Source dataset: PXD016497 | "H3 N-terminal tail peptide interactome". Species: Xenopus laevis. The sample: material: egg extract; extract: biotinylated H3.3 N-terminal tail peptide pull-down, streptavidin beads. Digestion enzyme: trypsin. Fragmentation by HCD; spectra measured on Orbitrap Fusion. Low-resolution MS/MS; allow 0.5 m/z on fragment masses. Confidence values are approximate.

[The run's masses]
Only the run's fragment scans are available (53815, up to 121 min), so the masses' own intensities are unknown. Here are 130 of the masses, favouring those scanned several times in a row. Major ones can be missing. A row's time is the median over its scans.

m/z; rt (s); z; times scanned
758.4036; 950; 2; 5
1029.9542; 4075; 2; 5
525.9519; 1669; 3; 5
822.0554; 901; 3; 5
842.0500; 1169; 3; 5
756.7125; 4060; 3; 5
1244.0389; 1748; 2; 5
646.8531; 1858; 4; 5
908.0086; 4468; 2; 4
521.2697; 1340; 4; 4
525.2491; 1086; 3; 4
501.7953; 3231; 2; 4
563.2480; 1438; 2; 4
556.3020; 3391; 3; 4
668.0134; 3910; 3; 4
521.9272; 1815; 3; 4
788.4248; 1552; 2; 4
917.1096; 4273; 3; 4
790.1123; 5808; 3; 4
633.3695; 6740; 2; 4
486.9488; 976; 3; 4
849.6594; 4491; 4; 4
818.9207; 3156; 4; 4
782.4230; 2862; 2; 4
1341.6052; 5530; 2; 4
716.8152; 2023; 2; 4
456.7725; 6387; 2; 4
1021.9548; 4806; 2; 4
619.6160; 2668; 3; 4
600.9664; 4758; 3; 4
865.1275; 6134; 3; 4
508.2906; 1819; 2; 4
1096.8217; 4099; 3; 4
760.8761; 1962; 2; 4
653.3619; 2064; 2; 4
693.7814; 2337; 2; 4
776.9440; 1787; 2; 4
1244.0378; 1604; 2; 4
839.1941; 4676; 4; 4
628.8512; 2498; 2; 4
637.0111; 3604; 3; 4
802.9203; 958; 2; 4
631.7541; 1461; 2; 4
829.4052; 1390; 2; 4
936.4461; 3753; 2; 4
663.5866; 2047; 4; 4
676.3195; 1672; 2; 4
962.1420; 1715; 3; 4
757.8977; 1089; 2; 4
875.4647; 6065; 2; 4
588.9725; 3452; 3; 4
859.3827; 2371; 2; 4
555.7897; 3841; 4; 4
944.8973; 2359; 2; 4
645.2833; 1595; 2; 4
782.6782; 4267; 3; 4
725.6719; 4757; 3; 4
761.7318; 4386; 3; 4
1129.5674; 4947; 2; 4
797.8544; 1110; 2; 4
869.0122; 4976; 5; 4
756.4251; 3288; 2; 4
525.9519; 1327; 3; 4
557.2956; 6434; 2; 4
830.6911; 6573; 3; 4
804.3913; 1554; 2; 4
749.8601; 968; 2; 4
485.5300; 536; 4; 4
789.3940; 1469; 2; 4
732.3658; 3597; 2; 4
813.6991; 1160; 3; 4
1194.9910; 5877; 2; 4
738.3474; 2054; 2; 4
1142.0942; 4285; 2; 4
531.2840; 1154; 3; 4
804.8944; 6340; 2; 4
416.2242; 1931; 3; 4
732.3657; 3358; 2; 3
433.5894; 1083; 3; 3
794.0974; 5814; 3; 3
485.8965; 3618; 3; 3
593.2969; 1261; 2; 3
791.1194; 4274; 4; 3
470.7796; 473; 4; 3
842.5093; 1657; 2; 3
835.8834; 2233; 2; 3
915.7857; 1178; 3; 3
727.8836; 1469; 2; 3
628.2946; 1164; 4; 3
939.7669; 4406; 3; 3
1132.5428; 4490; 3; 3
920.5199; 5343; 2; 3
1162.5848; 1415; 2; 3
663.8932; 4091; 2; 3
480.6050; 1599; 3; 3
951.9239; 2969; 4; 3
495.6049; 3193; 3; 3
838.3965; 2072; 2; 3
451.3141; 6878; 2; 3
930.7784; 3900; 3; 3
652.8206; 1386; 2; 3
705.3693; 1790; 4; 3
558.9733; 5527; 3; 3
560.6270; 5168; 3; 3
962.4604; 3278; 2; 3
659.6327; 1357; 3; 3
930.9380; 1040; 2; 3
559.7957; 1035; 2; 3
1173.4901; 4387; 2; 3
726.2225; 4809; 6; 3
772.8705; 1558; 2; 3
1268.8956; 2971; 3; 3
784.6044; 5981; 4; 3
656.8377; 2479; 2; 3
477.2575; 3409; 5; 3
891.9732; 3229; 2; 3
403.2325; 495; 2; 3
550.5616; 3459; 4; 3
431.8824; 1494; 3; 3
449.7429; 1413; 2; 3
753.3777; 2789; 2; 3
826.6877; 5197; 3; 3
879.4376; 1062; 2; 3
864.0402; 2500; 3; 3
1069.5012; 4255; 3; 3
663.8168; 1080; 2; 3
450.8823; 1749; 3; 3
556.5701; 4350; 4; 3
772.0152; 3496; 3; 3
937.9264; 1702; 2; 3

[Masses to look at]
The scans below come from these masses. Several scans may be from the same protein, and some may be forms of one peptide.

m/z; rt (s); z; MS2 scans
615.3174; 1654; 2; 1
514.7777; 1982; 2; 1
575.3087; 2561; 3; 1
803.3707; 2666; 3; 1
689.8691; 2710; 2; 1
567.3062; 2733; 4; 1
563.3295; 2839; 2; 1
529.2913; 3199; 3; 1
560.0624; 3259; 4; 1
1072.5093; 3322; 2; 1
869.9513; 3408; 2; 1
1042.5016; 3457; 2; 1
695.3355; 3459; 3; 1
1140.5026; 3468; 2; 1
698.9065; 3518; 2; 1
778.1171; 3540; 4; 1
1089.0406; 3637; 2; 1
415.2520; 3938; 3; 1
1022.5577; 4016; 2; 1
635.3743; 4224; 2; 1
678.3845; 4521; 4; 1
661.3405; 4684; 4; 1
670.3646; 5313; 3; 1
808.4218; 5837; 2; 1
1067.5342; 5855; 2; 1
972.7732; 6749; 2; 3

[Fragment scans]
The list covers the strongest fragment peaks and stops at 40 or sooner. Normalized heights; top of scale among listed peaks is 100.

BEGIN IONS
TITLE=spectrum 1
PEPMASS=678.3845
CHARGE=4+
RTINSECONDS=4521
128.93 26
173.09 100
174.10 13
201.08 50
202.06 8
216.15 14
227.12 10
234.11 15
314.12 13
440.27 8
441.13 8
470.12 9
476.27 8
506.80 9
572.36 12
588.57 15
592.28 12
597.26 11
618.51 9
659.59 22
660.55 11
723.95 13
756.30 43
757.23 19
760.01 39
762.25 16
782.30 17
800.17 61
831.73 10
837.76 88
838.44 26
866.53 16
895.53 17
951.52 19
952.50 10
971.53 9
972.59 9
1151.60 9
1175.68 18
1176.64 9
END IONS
Peak labels:
  173.09 a2
  201.08 b2
  216.15 y2-H2O
  234.11 y2
  314.12 b3
  440.27 y13³⁺
  572.36 y5
  588.57 y11²⁺
  659.59 y13²⁺ or y6
  723.95 y14²⁺ or b14-H2O²⁺
  756.30 y7
  757.23 y7 iso1
  762.25 y22³⁺
  800.17 y23³⁺ or y16-H2O²⁺
  837.76 y24³⁺
  838.44 a8
  866.53 b8 or y17²⁺
  951.52 a9
  971.53 y9
  1151.60 b11
  1175.68 y11
  1176.64 y11 iso1
Best match: SLLLSRPVLDGLEAAGFSKPSPIQSK
Match probability: 0.99

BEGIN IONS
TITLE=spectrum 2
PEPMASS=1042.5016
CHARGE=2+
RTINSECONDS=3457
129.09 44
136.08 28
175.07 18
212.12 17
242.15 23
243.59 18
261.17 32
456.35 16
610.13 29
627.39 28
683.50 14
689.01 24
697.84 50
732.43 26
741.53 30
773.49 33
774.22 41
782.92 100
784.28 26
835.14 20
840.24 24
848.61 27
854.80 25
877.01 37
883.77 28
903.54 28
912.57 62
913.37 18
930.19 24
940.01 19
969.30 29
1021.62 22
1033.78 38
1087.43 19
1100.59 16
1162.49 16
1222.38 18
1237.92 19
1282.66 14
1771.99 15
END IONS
Peak labels:
  136.08 Y immonium
  212.12 b3-H2O
  261.17 y2
  610.13 b7
  689.01 b13-H2O²⁺
  697.84 b13²⁺
  741.53 b14²⁺
  773.49 b8
  835.14 y15²⁺
  848.61 b16²⁺
  877.01 b17²⁺
  912.57 b18²⁺
  969.30 b19²⁺
  1033.78 parent-H2O²⁺
Best match: GTAEGGHYELEHLSTIGALE
Match probability: 0.90

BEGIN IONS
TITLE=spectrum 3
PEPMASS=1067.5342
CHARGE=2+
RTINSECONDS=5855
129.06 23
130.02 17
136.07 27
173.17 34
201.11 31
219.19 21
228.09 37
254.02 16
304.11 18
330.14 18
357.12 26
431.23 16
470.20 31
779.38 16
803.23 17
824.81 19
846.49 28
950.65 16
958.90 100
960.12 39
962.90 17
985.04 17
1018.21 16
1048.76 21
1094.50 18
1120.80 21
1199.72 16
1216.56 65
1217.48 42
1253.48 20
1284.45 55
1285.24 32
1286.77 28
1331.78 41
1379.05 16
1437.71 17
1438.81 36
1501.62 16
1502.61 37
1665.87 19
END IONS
Peak labels:
  136.07 Y immonium
  228.09 b2
  357.12 b3
  431.23 y3
  470.20 b4
  803.23 b7
  846.49 y7
  1216.56 y11
  1217.48 y11 iso1
  1331.78 y12
  1501.62 y14
Best match: NLELYGLDPSSVGNMLQQR
Match probability: 0.90

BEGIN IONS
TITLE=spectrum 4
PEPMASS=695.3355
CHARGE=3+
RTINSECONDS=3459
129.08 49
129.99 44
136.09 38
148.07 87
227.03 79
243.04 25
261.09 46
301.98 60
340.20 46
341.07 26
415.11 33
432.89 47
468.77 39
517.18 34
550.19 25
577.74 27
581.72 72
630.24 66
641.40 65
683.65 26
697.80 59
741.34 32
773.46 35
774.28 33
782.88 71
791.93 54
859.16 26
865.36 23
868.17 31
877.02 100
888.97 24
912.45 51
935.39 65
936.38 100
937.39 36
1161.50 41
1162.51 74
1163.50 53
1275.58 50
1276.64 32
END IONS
Same neutral mass as scan 2, at another charge and at about the same time. Recurring here: scan 2's b8, b13²⁺, b14²⁺, b17²⁺, b18²⁺ and y2.
Peak labels:
  136.09 Y immonium
  148.07 y1
  243.04 y2-H2O
  261.09 y2
  641.40 b12²⁺
  697.80 b13²⁺
  741.34 b14²⁺
  773.46 b8
  791.93 b15²⁺
  877.02 b17²⁺
  912.45 b18²⁺
Best match: GTAEGGHYELEHLSTIGALE
Match probability: 0.90

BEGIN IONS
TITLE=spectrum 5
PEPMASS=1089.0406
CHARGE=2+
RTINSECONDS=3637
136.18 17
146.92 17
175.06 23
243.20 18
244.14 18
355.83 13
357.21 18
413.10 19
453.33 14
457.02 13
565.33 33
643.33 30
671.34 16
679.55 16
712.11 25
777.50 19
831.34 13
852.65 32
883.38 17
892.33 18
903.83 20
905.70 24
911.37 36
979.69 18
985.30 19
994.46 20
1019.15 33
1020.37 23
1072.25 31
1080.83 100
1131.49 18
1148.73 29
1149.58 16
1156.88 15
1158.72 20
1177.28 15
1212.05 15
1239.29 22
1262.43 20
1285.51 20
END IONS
Peak labels:
  136.18 Y immonium
  175.06 y1
  243.20 b2
  413.10 b4
  565.33 y4
  643.33 y10²⁺
  712.11 y11²⁺
  777.50 y6
  883.38 y14²⁺
  892.33 b8
  911.37 y15²⁺
  1080.83 parent-NH3²⁺
  1131.49 y9-NH3
  1148.73 y9
  1149.58 y9 iso1
  1285.51 y10
Best match: [Acetyl]-AELGLNDHHQNEVINYIR
Match probability: 0.99

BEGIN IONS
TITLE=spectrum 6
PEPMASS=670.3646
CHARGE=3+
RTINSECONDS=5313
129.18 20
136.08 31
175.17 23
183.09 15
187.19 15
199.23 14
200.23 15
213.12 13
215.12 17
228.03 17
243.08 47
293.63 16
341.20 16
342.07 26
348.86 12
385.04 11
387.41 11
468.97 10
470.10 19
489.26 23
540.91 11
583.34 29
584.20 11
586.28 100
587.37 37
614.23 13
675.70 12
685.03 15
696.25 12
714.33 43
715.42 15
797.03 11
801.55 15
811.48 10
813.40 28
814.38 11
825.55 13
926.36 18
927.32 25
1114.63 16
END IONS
Peak labels:
  175.17 y1
  215.12 a2
  243.08 b2
  348.86 b6²⁺
  583.34 b5
  584.20 b5 iso1
  685.03 b12²⁺
  696.25 b6
  714.33 y12²⁺
  825.55 b7
Best match: LEILNLENNDISRVNPR
Match probability: 0.90

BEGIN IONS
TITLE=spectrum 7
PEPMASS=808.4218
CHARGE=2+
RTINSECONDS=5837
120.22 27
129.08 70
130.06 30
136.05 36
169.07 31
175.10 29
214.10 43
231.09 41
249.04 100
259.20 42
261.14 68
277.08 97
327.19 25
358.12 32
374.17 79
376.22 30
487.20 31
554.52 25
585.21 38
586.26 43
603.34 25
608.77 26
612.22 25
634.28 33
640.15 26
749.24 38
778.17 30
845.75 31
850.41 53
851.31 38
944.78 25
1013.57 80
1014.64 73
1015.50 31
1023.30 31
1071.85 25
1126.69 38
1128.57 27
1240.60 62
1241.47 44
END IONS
Peak labels:
  120.22 F immonium
  129.08 y1-H2O
  136.05 Y immonium
  249.04 a2
  261.14 y2
  277.08 b2
  358.12 b3-H2O
  374.17 y3
  376.22 b3
  487.20 y4
  585.21 b5-H2O
  586.26 b5-NH3
  603.34 b5
  634.28 y5
  749.24 y6
  850.41 y7
  1013.57 y8
  1126.69 y9
  1240.60 y10
  1241.47 y10 iso1
Best match: EFVNLYTDFILNK
Match probability: 0.99

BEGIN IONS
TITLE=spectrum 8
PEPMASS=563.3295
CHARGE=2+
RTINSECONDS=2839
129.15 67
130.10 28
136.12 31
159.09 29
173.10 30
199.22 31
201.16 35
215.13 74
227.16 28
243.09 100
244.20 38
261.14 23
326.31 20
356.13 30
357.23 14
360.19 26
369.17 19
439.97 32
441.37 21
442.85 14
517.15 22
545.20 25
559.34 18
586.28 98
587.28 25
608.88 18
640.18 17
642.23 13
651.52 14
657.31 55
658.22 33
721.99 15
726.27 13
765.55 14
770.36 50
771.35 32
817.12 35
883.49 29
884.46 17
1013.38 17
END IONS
Peak labels:
  129.15 y1-H2O
  215.13 a2
  243.09 b2
  261.14 y2
  356.13 b3
  360.19 y3
  441.37 a4
  586.28 y5
  587.28 y5 iso1
  657.31 y6
  770.36 y7
  771.35 y7 iso1
  883.49 y8
  884.46 y8 iso1
Best match: IEILAPEVNK
Match probability: 0.99

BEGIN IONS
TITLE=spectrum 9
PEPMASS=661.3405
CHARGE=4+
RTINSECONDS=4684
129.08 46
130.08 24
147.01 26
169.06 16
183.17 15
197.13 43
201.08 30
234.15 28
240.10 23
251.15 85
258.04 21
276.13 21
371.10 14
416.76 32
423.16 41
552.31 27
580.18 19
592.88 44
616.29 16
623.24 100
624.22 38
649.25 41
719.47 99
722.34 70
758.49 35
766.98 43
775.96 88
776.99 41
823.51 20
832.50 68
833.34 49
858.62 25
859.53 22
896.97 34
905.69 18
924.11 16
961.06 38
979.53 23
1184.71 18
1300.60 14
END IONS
Peak labels:
  129.08 y1-H2O
  147.01 y1
  234.15 b4²⁺
  251.15 b2
  258.04 y2-H2O
  276.13 y2
  423.16 y3
  552.31 y4 or a5
  580.18 b5
  616.29 y15³⁺
  623.24 y5
  624.22 y5 iso1
  649.25 b6-H2O
  719.47 b12²⁺
  722.34 y6
  766.98 b13-H2O²⁺
  775.96 b13²⁺
  823.51 b14-H2O²⁺
  832.50 b14²⁺
  858.62 y14-H2O²⁺
  896.97 b15²⁺
  924.11 y15²⁺
  961.06 b16²⁺
  979.53 y8 or y16-H2O²⁺
Best match: LHTDISELENRELLEQVAEFEK
Match probability: 0.99

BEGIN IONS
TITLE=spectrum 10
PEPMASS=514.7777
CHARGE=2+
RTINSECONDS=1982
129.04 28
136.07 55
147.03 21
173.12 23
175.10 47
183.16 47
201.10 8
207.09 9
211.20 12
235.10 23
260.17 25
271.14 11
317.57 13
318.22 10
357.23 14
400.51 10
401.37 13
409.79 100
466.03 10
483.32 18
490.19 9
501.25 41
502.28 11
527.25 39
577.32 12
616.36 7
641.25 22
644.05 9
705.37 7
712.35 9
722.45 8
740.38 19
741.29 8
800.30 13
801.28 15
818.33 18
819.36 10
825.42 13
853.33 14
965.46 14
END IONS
Peak labels:
  129.04 y1-H2O
  147.03 y1
  201.10 a2
  211.20 b2-H2O
  260.17 y2
  357.23 y6²⁺
  527.25 b5
  616.36 y5
  641.25 b6
  800.30 y7
Best match: NNSPNNKLK
Match probability: 0.95

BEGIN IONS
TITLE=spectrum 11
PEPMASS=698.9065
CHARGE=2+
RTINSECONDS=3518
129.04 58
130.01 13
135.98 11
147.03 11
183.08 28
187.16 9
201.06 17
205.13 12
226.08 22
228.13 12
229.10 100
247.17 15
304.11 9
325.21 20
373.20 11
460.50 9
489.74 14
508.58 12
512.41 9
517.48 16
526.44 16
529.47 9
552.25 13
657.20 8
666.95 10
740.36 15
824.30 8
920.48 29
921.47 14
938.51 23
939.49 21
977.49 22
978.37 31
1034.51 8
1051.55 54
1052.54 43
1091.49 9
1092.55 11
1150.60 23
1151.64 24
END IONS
Peak labels:
  129.04 y1-H2O
  147.03 y1
  229.10 b2-H2O
  247.17 b2
  304.11 b3
  512.41 b5-NH3
  529.47 b5
  657.20 b6
  740.36 y6
  1150.60 y10
Best match: FVGKPQSHKLQK
Match probability: 0.75

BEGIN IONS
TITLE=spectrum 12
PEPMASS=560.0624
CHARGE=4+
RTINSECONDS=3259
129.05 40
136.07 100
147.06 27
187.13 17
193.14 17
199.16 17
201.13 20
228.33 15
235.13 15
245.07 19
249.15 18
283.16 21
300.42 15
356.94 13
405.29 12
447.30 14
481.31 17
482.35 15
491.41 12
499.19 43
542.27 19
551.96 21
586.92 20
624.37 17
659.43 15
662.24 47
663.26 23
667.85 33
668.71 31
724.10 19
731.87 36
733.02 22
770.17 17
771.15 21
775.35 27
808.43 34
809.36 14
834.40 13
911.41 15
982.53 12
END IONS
Peak labels:
  129.05 a1 or y1-H2O
  136.07 Y immonium
  147.06 y1
  447.30 y7²⁺
  499.19 b4
  624.37 y10²⁺ or b10²⁺
  662.24 b5
  663.26 b5 iso1
  667.85 y11²⁺
  731.87 y12²⁺
  775.35 b6
  834.40 b14-H2O²⁺
  911.41 y15-H2O²⁺
Best match: RIQTYLQSTRPIIDLYEK
Match probability: 0.99

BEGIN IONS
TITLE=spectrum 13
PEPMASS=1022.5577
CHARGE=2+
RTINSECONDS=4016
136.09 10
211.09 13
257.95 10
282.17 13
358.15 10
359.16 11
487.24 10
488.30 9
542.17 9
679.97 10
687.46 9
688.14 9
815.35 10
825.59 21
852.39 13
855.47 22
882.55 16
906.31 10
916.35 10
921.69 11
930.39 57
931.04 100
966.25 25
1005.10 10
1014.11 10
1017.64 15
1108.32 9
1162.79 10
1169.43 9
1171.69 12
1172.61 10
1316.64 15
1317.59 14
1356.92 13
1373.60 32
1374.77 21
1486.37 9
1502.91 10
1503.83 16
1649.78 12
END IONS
Peak labels:
  282.17 b3
  359.16 y3
  542.17 b5
  687.46 y13²⁺
  825.59 y15²⁺
  930.39 y17²⁺
  966.25 y18²⁺
  1172.61 y10
  1316.64 y12
  1317.59 y12 iso1
  1373.60 y13
  1374.77 y13 iso1
  1502.91 y14
  1649.78 y15
Best match: LAPLFEGGSSELLNKEIAR
Match probability: 0.99

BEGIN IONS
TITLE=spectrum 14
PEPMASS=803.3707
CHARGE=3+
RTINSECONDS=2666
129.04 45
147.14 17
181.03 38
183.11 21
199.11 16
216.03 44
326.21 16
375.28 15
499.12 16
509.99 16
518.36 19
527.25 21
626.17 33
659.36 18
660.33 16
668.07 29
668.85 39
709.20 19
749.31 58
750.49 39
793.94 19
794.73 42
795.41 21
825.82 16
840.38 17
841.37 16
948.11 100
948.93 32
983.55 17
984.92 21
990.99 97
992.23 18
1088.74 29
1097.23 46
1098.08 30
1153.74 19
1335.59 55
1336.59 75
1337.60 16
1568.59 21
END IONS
Peak labels:
  129.04 y1-H2O
  147.14 y1
  199.11 b2-NH3
  216.03 b2
  659.36 y5-H2O or y11-H2O²⁺
  668.07 y11²⁺
  1097.23 y19²⁺
  1335.59 y11
Best match: SQPLDSNVTMPSTEDEESWKK
Match probability: 0.90

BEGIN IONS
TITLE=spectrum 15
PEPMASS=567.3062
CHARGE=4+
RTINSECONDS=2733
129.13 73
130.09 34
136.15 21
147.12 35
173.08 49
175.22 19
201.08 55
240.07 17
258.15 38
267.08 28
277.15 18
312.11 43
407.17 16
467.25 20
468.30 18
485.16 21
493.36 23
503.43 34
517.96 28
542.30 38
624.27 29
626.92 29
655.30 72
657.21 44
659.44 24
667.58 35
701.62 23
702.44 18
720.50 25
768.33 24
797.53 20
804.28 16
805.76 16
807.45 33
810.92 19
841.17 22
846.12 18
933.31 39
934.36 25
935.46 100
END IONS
Peak labels:
  129.13 y1-H2O
  147.12 y1
  267.08 b2
  467.25 y8²⁺
  493.36 b4
  503.43 b8²⁺
  626.92 b16³⁺
  667.58 b11²⁺ or y17³⁺
  720.50 a6
  810.92 b14²⁺
  933.31 y8
  934.36 y8 iso1
Best match: HELLRVQEQLSSAEKELEK
Match probability: 0.99

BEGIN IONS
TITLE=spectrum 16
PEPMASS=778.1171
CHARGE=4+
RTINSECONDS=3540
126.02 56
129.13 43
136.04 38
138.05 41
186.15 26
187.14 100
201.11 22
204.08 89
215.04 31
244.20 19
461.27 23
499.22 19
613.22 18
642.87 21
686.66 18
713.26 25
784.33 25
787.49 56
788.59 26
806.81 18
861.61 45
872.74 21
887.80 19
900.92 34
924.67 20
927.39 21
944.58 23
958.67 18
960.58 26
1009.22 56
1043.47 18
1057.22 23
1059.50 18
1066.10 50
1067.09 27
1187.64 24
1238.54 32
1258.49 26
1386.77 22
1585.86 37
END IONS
Peak labels:
  187.14 a2
  215.04 b2
  613.22 b6-H2O
  642.87 y11²⁺
  686.66 y12²⁺
  787.49 y14²⁺
  900.92 y16²⁺
  958.67 y17²⁺
  1009.22 y18²⁺
  1043.47 y9
  1057.22 y19-H2O²⁺
  1066.10 y19²⁺
  1238.54 y22²⁺
Best match: TIESTVCELNTDNISDSLKEGNTMQAHR via the M+3 peak
Match probability: 0.90

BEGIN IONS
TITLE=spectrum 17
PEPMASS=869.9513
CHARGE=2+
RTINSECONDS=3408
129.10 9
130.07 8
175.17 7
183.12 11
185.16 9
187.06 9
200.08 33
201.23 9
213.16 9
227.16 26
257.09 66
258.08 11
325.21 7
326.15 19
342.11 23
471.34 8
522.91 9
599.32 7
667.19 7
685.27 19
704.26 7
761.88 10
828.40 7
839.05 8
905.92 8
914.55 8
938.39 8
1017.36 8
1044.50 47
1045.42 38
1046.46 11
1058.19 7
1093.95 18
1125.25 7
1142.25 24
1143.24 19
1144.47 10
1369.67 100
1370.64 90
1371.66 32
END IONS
Peak labels:
  175.17 y1
  183.12 b2-NH3
  200.08 b2
  257.09 b3
  342.11 a4
  522.91 y9²⁺
  599.32 y5-H2O
  685.27 y12²⁺
  704.26 y6
  1017.36 b10-H2O
  1044.50 y9
  1045.42 y9 iso1
  1369.67 y12
  1370.64 y12 iso1
Best match: AQGIPEVPNESLVTER
Match probability: 0.90

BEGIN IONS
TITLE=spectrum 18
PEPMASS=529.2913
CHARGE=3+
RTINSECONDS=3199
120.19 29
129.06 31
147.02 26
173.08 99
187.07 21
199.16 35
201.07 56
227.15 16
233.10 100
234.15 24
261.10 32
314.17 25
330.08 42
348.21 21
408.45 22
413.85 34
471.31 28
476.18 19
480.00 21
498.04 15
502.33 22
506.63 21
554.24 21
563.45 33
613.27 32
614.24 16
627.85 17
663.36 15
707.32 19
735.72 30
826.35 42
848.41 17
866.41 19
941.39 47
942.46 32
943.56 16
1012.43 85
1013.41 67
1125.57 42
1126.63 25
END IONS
Peak labels:
  120.19 F immonium
  129.06 y1-H2O
  147.02 y1
  233.10 a2
  261.10 b2
  330.08 b3-H2O
  348.21 b3
  413.85 y8²⁺
  471.31 y9²⁺
  476.18 y4
  506.63 y10²⁺
  554.24 y11-H2O²⁺
  563.45 y11²⁺
  613.27 y5
  614.24 y5 iso1
  663.36 y13²⁺
  826.35 y8
  941.39 y9
  942.46 y9 iso1
  1012.43 y10
  1013.41 y10 iso1
  1125.57 y11
  1126.63 y11 iso1
Best match: IFSIIADGGVHESIK
Match probability: 0.99

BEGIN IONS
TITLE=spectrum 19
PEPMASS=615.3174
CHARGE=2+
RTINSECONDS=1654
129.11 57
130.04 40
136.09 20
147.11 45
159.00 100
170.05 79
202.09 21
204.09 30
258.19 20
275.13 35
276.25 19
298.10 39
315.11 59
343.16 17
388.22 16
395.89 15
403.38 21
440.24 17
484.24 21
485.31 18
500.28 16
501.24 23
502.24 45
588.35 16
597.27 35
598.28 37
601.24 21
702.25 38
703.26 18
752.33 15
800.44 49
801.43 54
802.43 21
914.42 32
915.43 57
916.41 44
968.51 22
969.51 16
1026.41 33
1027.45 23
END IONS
Peak labels:
  129.11 y1-H2O
  147.11 y1
  258.19 y2-NH3
  275.13 y2
  298.10 b2-NH3
  315.11 b2
  388.22 y3
  484.24 y4-H2O or b4-NH3
  501.24 b4
  502.24 y4
  601.24 y5
  800.44 y7
  915.43 y8
Best match: WQDAQVNLQK
Match probability: 0.99

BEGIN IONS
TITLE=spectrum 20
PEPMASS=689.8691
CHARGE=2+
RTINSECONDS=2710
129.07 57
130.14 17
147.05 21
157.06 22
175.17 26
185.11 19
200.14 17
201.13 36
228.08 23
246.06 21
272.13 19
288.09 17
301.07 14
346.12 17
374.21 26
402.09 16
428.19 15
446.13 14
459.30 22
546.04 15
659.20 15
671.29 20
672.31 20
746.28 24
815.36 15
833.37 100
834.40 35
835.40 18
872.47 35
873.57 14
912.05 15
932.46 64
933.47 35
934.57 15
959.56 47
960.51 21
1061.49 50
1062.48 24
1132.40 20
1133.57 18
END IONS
Peak labels:
  129.07 y1-H2O
  147.05 y1
  200.14 y2-H2O
  201.13 y2-NH3
  346.12 y3
  402.09 b5-H2O
  459.30 y4
  546.04 b7-H2O
  671.29 y6
  815.36 y8
  872.47 y9
  873.57 y9 iso1
  959.56 y10
  960.51 y10 iso1
Best match: GGTGFSGSGVLLQAK
Match probability: 0.99

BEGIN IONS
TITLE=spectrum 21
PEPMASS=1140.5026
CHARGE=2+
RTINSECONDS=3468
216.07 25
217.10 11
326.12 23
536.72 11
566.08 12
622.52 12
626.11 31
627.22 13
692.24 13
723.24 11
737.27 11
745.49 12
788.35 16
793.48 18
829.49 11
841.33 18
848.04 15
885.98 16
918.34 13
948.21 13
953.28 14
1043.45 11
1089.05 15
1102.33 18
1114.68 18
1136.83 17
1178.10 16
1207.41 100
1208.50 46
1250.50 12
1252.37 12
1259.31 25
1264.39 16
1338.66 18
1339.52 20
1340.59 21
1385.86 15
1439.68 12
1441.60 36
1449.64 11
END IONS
Peak labels:
  216.07 b2
  793.48 y6
  841.33 b8
  1207.41 y10
  1208.50 y10 iso1
  1338.66 y11
  1340.59 b13-H2O
  1439.68 y12
Best match: SQPLDSNVTMPSTEDEESWK
Match probability: 0.90

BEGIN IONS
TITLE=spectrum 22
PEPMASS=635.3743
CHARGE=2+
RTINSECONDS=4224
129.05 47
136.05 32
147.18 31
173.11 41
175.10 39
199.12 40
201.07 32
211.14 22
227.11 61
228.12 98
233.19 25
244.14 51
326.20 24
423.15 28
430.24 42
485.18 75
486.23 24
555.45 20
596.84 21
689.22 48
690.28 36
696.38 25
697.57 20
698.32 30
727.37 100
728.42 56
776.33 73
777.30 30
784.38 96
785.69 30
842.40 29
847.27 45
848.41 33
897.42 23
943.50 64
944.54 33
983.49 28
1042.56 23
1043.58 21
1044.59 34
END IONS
Peak labels:
  129.05 y1-H2O
  147.18 y1
  211.14 b2-NH3
  228.12 b2
  430.24 y4
  727.37 y7 or b7
  842.40 y8
  943.50 y9
  944.54 y9 iso1
  1042.56 y10
Best match: LNVTDPSLLGLK
Match probability: 0.99

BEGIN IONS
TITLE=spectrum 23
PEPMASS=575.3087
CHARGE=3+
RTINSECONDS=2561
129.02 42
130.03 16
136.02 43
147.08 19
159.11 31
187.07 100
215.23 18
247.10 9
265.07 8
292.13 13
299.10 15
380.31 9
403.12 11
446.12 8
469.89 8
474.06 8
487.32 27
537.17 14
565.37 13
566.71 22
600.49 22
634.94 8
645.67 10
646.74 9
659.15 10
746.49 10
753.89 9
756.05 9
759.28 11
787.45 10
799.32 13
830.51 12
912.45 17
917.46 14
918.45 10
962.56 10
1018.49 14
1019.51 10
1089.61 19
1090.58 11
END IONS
Peak labels:
  129.02 y1-H2O
  136.02 Y immonium
  147.08 y1
  187.07 a2
  215.23 b2
  380.31 y6²⁺
  600.49 y11-H2O²⁺
  746.49 y13-H2O²⁺
  830.51 y7
  917.46 y8
  918.45 y8 iso1
  1018.49 y9
  1019.51 y9 iso1
  1089.61 y10
  1090.58 y10 iso1
Best match: TIEYQATSALEEKIK
Match probability: 0.99

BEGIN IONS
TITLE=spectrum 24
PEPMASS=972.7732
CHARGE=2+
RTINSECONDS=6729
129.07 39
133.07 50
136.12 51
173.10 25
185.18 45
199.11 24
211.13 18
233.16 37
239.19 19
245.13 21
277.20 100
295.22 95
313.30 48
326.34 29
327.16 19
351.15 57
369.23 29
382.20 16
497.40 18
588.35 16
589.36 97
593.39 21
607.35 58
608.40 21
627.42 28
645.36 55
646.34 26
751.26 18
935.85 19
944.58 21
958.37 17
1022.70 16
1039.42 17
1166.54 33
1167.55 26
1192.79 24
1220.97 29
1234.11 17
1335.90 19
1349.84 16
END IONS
Peak labels: nothing assigned
Best match: no confident match

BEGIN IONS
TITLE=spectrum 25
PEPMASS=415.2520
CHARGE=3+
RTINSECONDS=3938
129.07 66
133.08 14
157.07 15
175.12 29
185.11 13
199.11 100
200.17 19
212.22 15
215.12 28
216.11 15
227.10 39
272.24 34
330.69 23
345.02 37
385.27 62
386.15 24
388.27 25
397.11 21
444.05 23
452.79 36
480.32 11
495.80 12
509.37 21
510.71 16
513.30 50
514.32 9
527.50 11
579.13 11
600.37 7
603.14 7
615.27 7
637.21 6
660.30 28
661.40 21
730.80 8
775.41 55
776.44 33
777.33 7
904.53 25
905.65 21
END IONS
Peak labels:
  157.07 y1-H2O
  175.12 y1
  199.11 a2
  227.10 b2
  272.24 y2
  330.69 y5²⁺
  385.27 y3
  388.27 y6²⁺
  452.79 y7²⁺
  509.37 y8²⁺
  513.30 y4
  514.32 y4 iso1
  660.30 y5
  775.41 y6
  776.44 y6 iso1
  904.53 y7
Best match: LLLEDFKIPR
Match probability: 0.99

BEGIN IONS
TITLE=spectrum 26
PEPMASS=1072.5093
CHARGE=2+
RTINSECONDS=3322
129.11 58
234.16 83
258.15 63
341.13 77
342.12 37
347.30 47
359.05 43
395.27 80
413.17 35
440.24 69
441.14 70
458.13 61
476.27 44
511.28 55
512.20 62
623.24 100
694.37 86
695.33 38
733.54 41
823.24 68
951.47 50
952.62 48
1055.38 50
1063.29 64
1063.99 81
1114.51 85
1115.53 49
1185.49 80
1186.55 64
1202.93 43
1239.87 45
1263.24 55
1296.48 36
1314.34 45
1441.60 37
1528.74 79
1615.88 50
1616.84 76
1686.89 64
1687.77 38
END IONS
Peak labels:
  129.11 y1-H2O
  234.16 y2
  258.15 b2
  341.13 b3-H2O
  347.30 y3
  359.05 b3
  440.24 b4-H2O
  441.14 b4-NH3
  458.13 b4
  476.27 y4
  511.28 b5-H2O
  512.20 b5-NH3
  623.24 y5
  694.37 y6
  695.33 y6 iso1
  823.24 y7
  951.47 y8
  1063.29 parent-H2O²⁺
  1114.51 y9
  1115.53 y9 iso1
  1185.49 y10
  1186.55 y10 iso1
  1441.60 y12
  1528.74 y13
  1615.88 y14
  1686.89 y15
  1687.77 y15 iso1
Best match: QETVASSQQAYQEAFEISK
Match probability: 0.99

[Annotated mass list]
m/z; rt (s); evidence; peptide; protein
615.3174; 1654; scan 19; WQDAQVNLQK; snx2.L
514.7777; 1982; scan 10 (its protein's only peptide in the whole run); NNSPNNKLK; CAP-Gly domain-containing protein (A0A974C6M0) (rests on one peptide)
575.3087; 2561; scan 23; TIEYQATSALEEKIK; Leucine zipper transcription factor-like protein 1 (A0A974HFM3)
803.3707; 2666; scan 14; SQPLDSNVTMPSTEDEESWKK; gemin2
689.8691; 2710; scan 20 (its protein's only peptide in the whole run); GGTGFSGSGVLLQAK; nosip (rests on one peptide)
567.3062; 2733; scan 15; HELLRVQEQLSSAEKELEK; Leucine zipper transcription factor-like protein 1 (A0A974HFM3)
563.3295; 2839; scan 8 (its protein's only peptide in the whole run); IEILAPEVNK; prpf18 (rests on one peptide)
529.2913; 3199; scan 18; IFSIIADGGVHESIK; kap beta 3
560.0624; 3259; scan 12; RIQTYLQSTRPIIDLYEK; cmpk1
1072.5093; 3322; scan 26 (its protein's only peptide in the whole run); QETVASSQQAYQEAFEISK; ywhab-a (or a close relative) (rests on one peptide)
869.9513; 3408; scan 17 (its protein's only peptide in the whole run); AQGIPEVPNESLVTER; asrgl1 (rests on one peptide)
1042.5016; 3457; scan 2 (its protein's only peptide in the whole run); GTAEGGHYELEHLSTIGALE; snupn.L (rests on one peptide)
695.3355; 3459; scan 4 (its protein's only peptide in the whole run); GTAEGGHYELEHLSTIGALE; snupn.L (rests on one peptide)
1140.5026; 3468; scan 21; SQPLDSNVTMPSTEDEESWK; gemin2
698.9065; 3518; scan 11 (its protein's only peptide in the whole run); FVGKPQSHKLQK (uncertain); dspp.S, if the peptide is right (rests on one peptide)
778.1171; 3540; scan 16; TIESTVCELNTDNISDSLKEGNTMQAHR via the M+3 peak; ddx20.L
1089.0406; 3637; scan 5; [Acetyl]-AELGLNDHHQNEVINYIR; Leucine zipper transcription factor-like protein 1 (A0A974HFM3)
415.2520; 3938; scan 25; LLLEDFKIPR; eif2d.S
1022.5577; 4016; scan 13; LAPLFEGGSSELLNKEIAR; Leucine zipper transcription factor-like protein 1 (A0A974HFM3)
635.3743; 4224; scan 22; LNVTDPSLLGLK; ddx20.L
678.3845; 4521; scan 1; SLLLSRPVLDGLEAAGFSKPSPIQSK; ddx20.L
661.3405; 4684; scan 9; LHTDISELENRELLEQVAEFEK; Leucine zipper transcription factor-like protein 1 (A0A974HFM3)
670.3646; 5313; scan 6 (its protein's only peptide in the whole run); LEILNLENNDISRVNPR; tlr3.L (rests on one peptide)
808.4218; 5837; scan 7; EFVNLYTDFILNK; ube3a.S
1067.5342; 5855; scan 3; NLELYGLDPSSVGNMLQQR; eif2d.S
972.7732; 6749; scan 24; unassigned; -

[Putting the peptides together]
- Scans 1, 16 and 22: 3 peptides of RNA helicase (ddx20.L, A0A1L8HF67). These scans cover residues 27-52, 227-238 and 645-672 of its 775 residues.
- Scans 3 and 25: 2 peptides of Eukaryotic translation initiation factor 2D (eif2d.S, A1L106). These scans cover residues 509-527 and 559-568 of its 583 residues.
- Scans 5, 9, 13, 15 and 23: 5 peptides of Leucine zipper transcription factor-like protein 1 (XELAEV_18031302mg, A0A974HFM3). These scans cover residues 2-19, 98-119, 138-156, 170-184 and 245-263 of its 299 residues.
- Scans 14 and 21: 2 peptides of Gem-associated protein 2 (gemin2, O42260). These scans cover residues 102-122 of its 259 residues.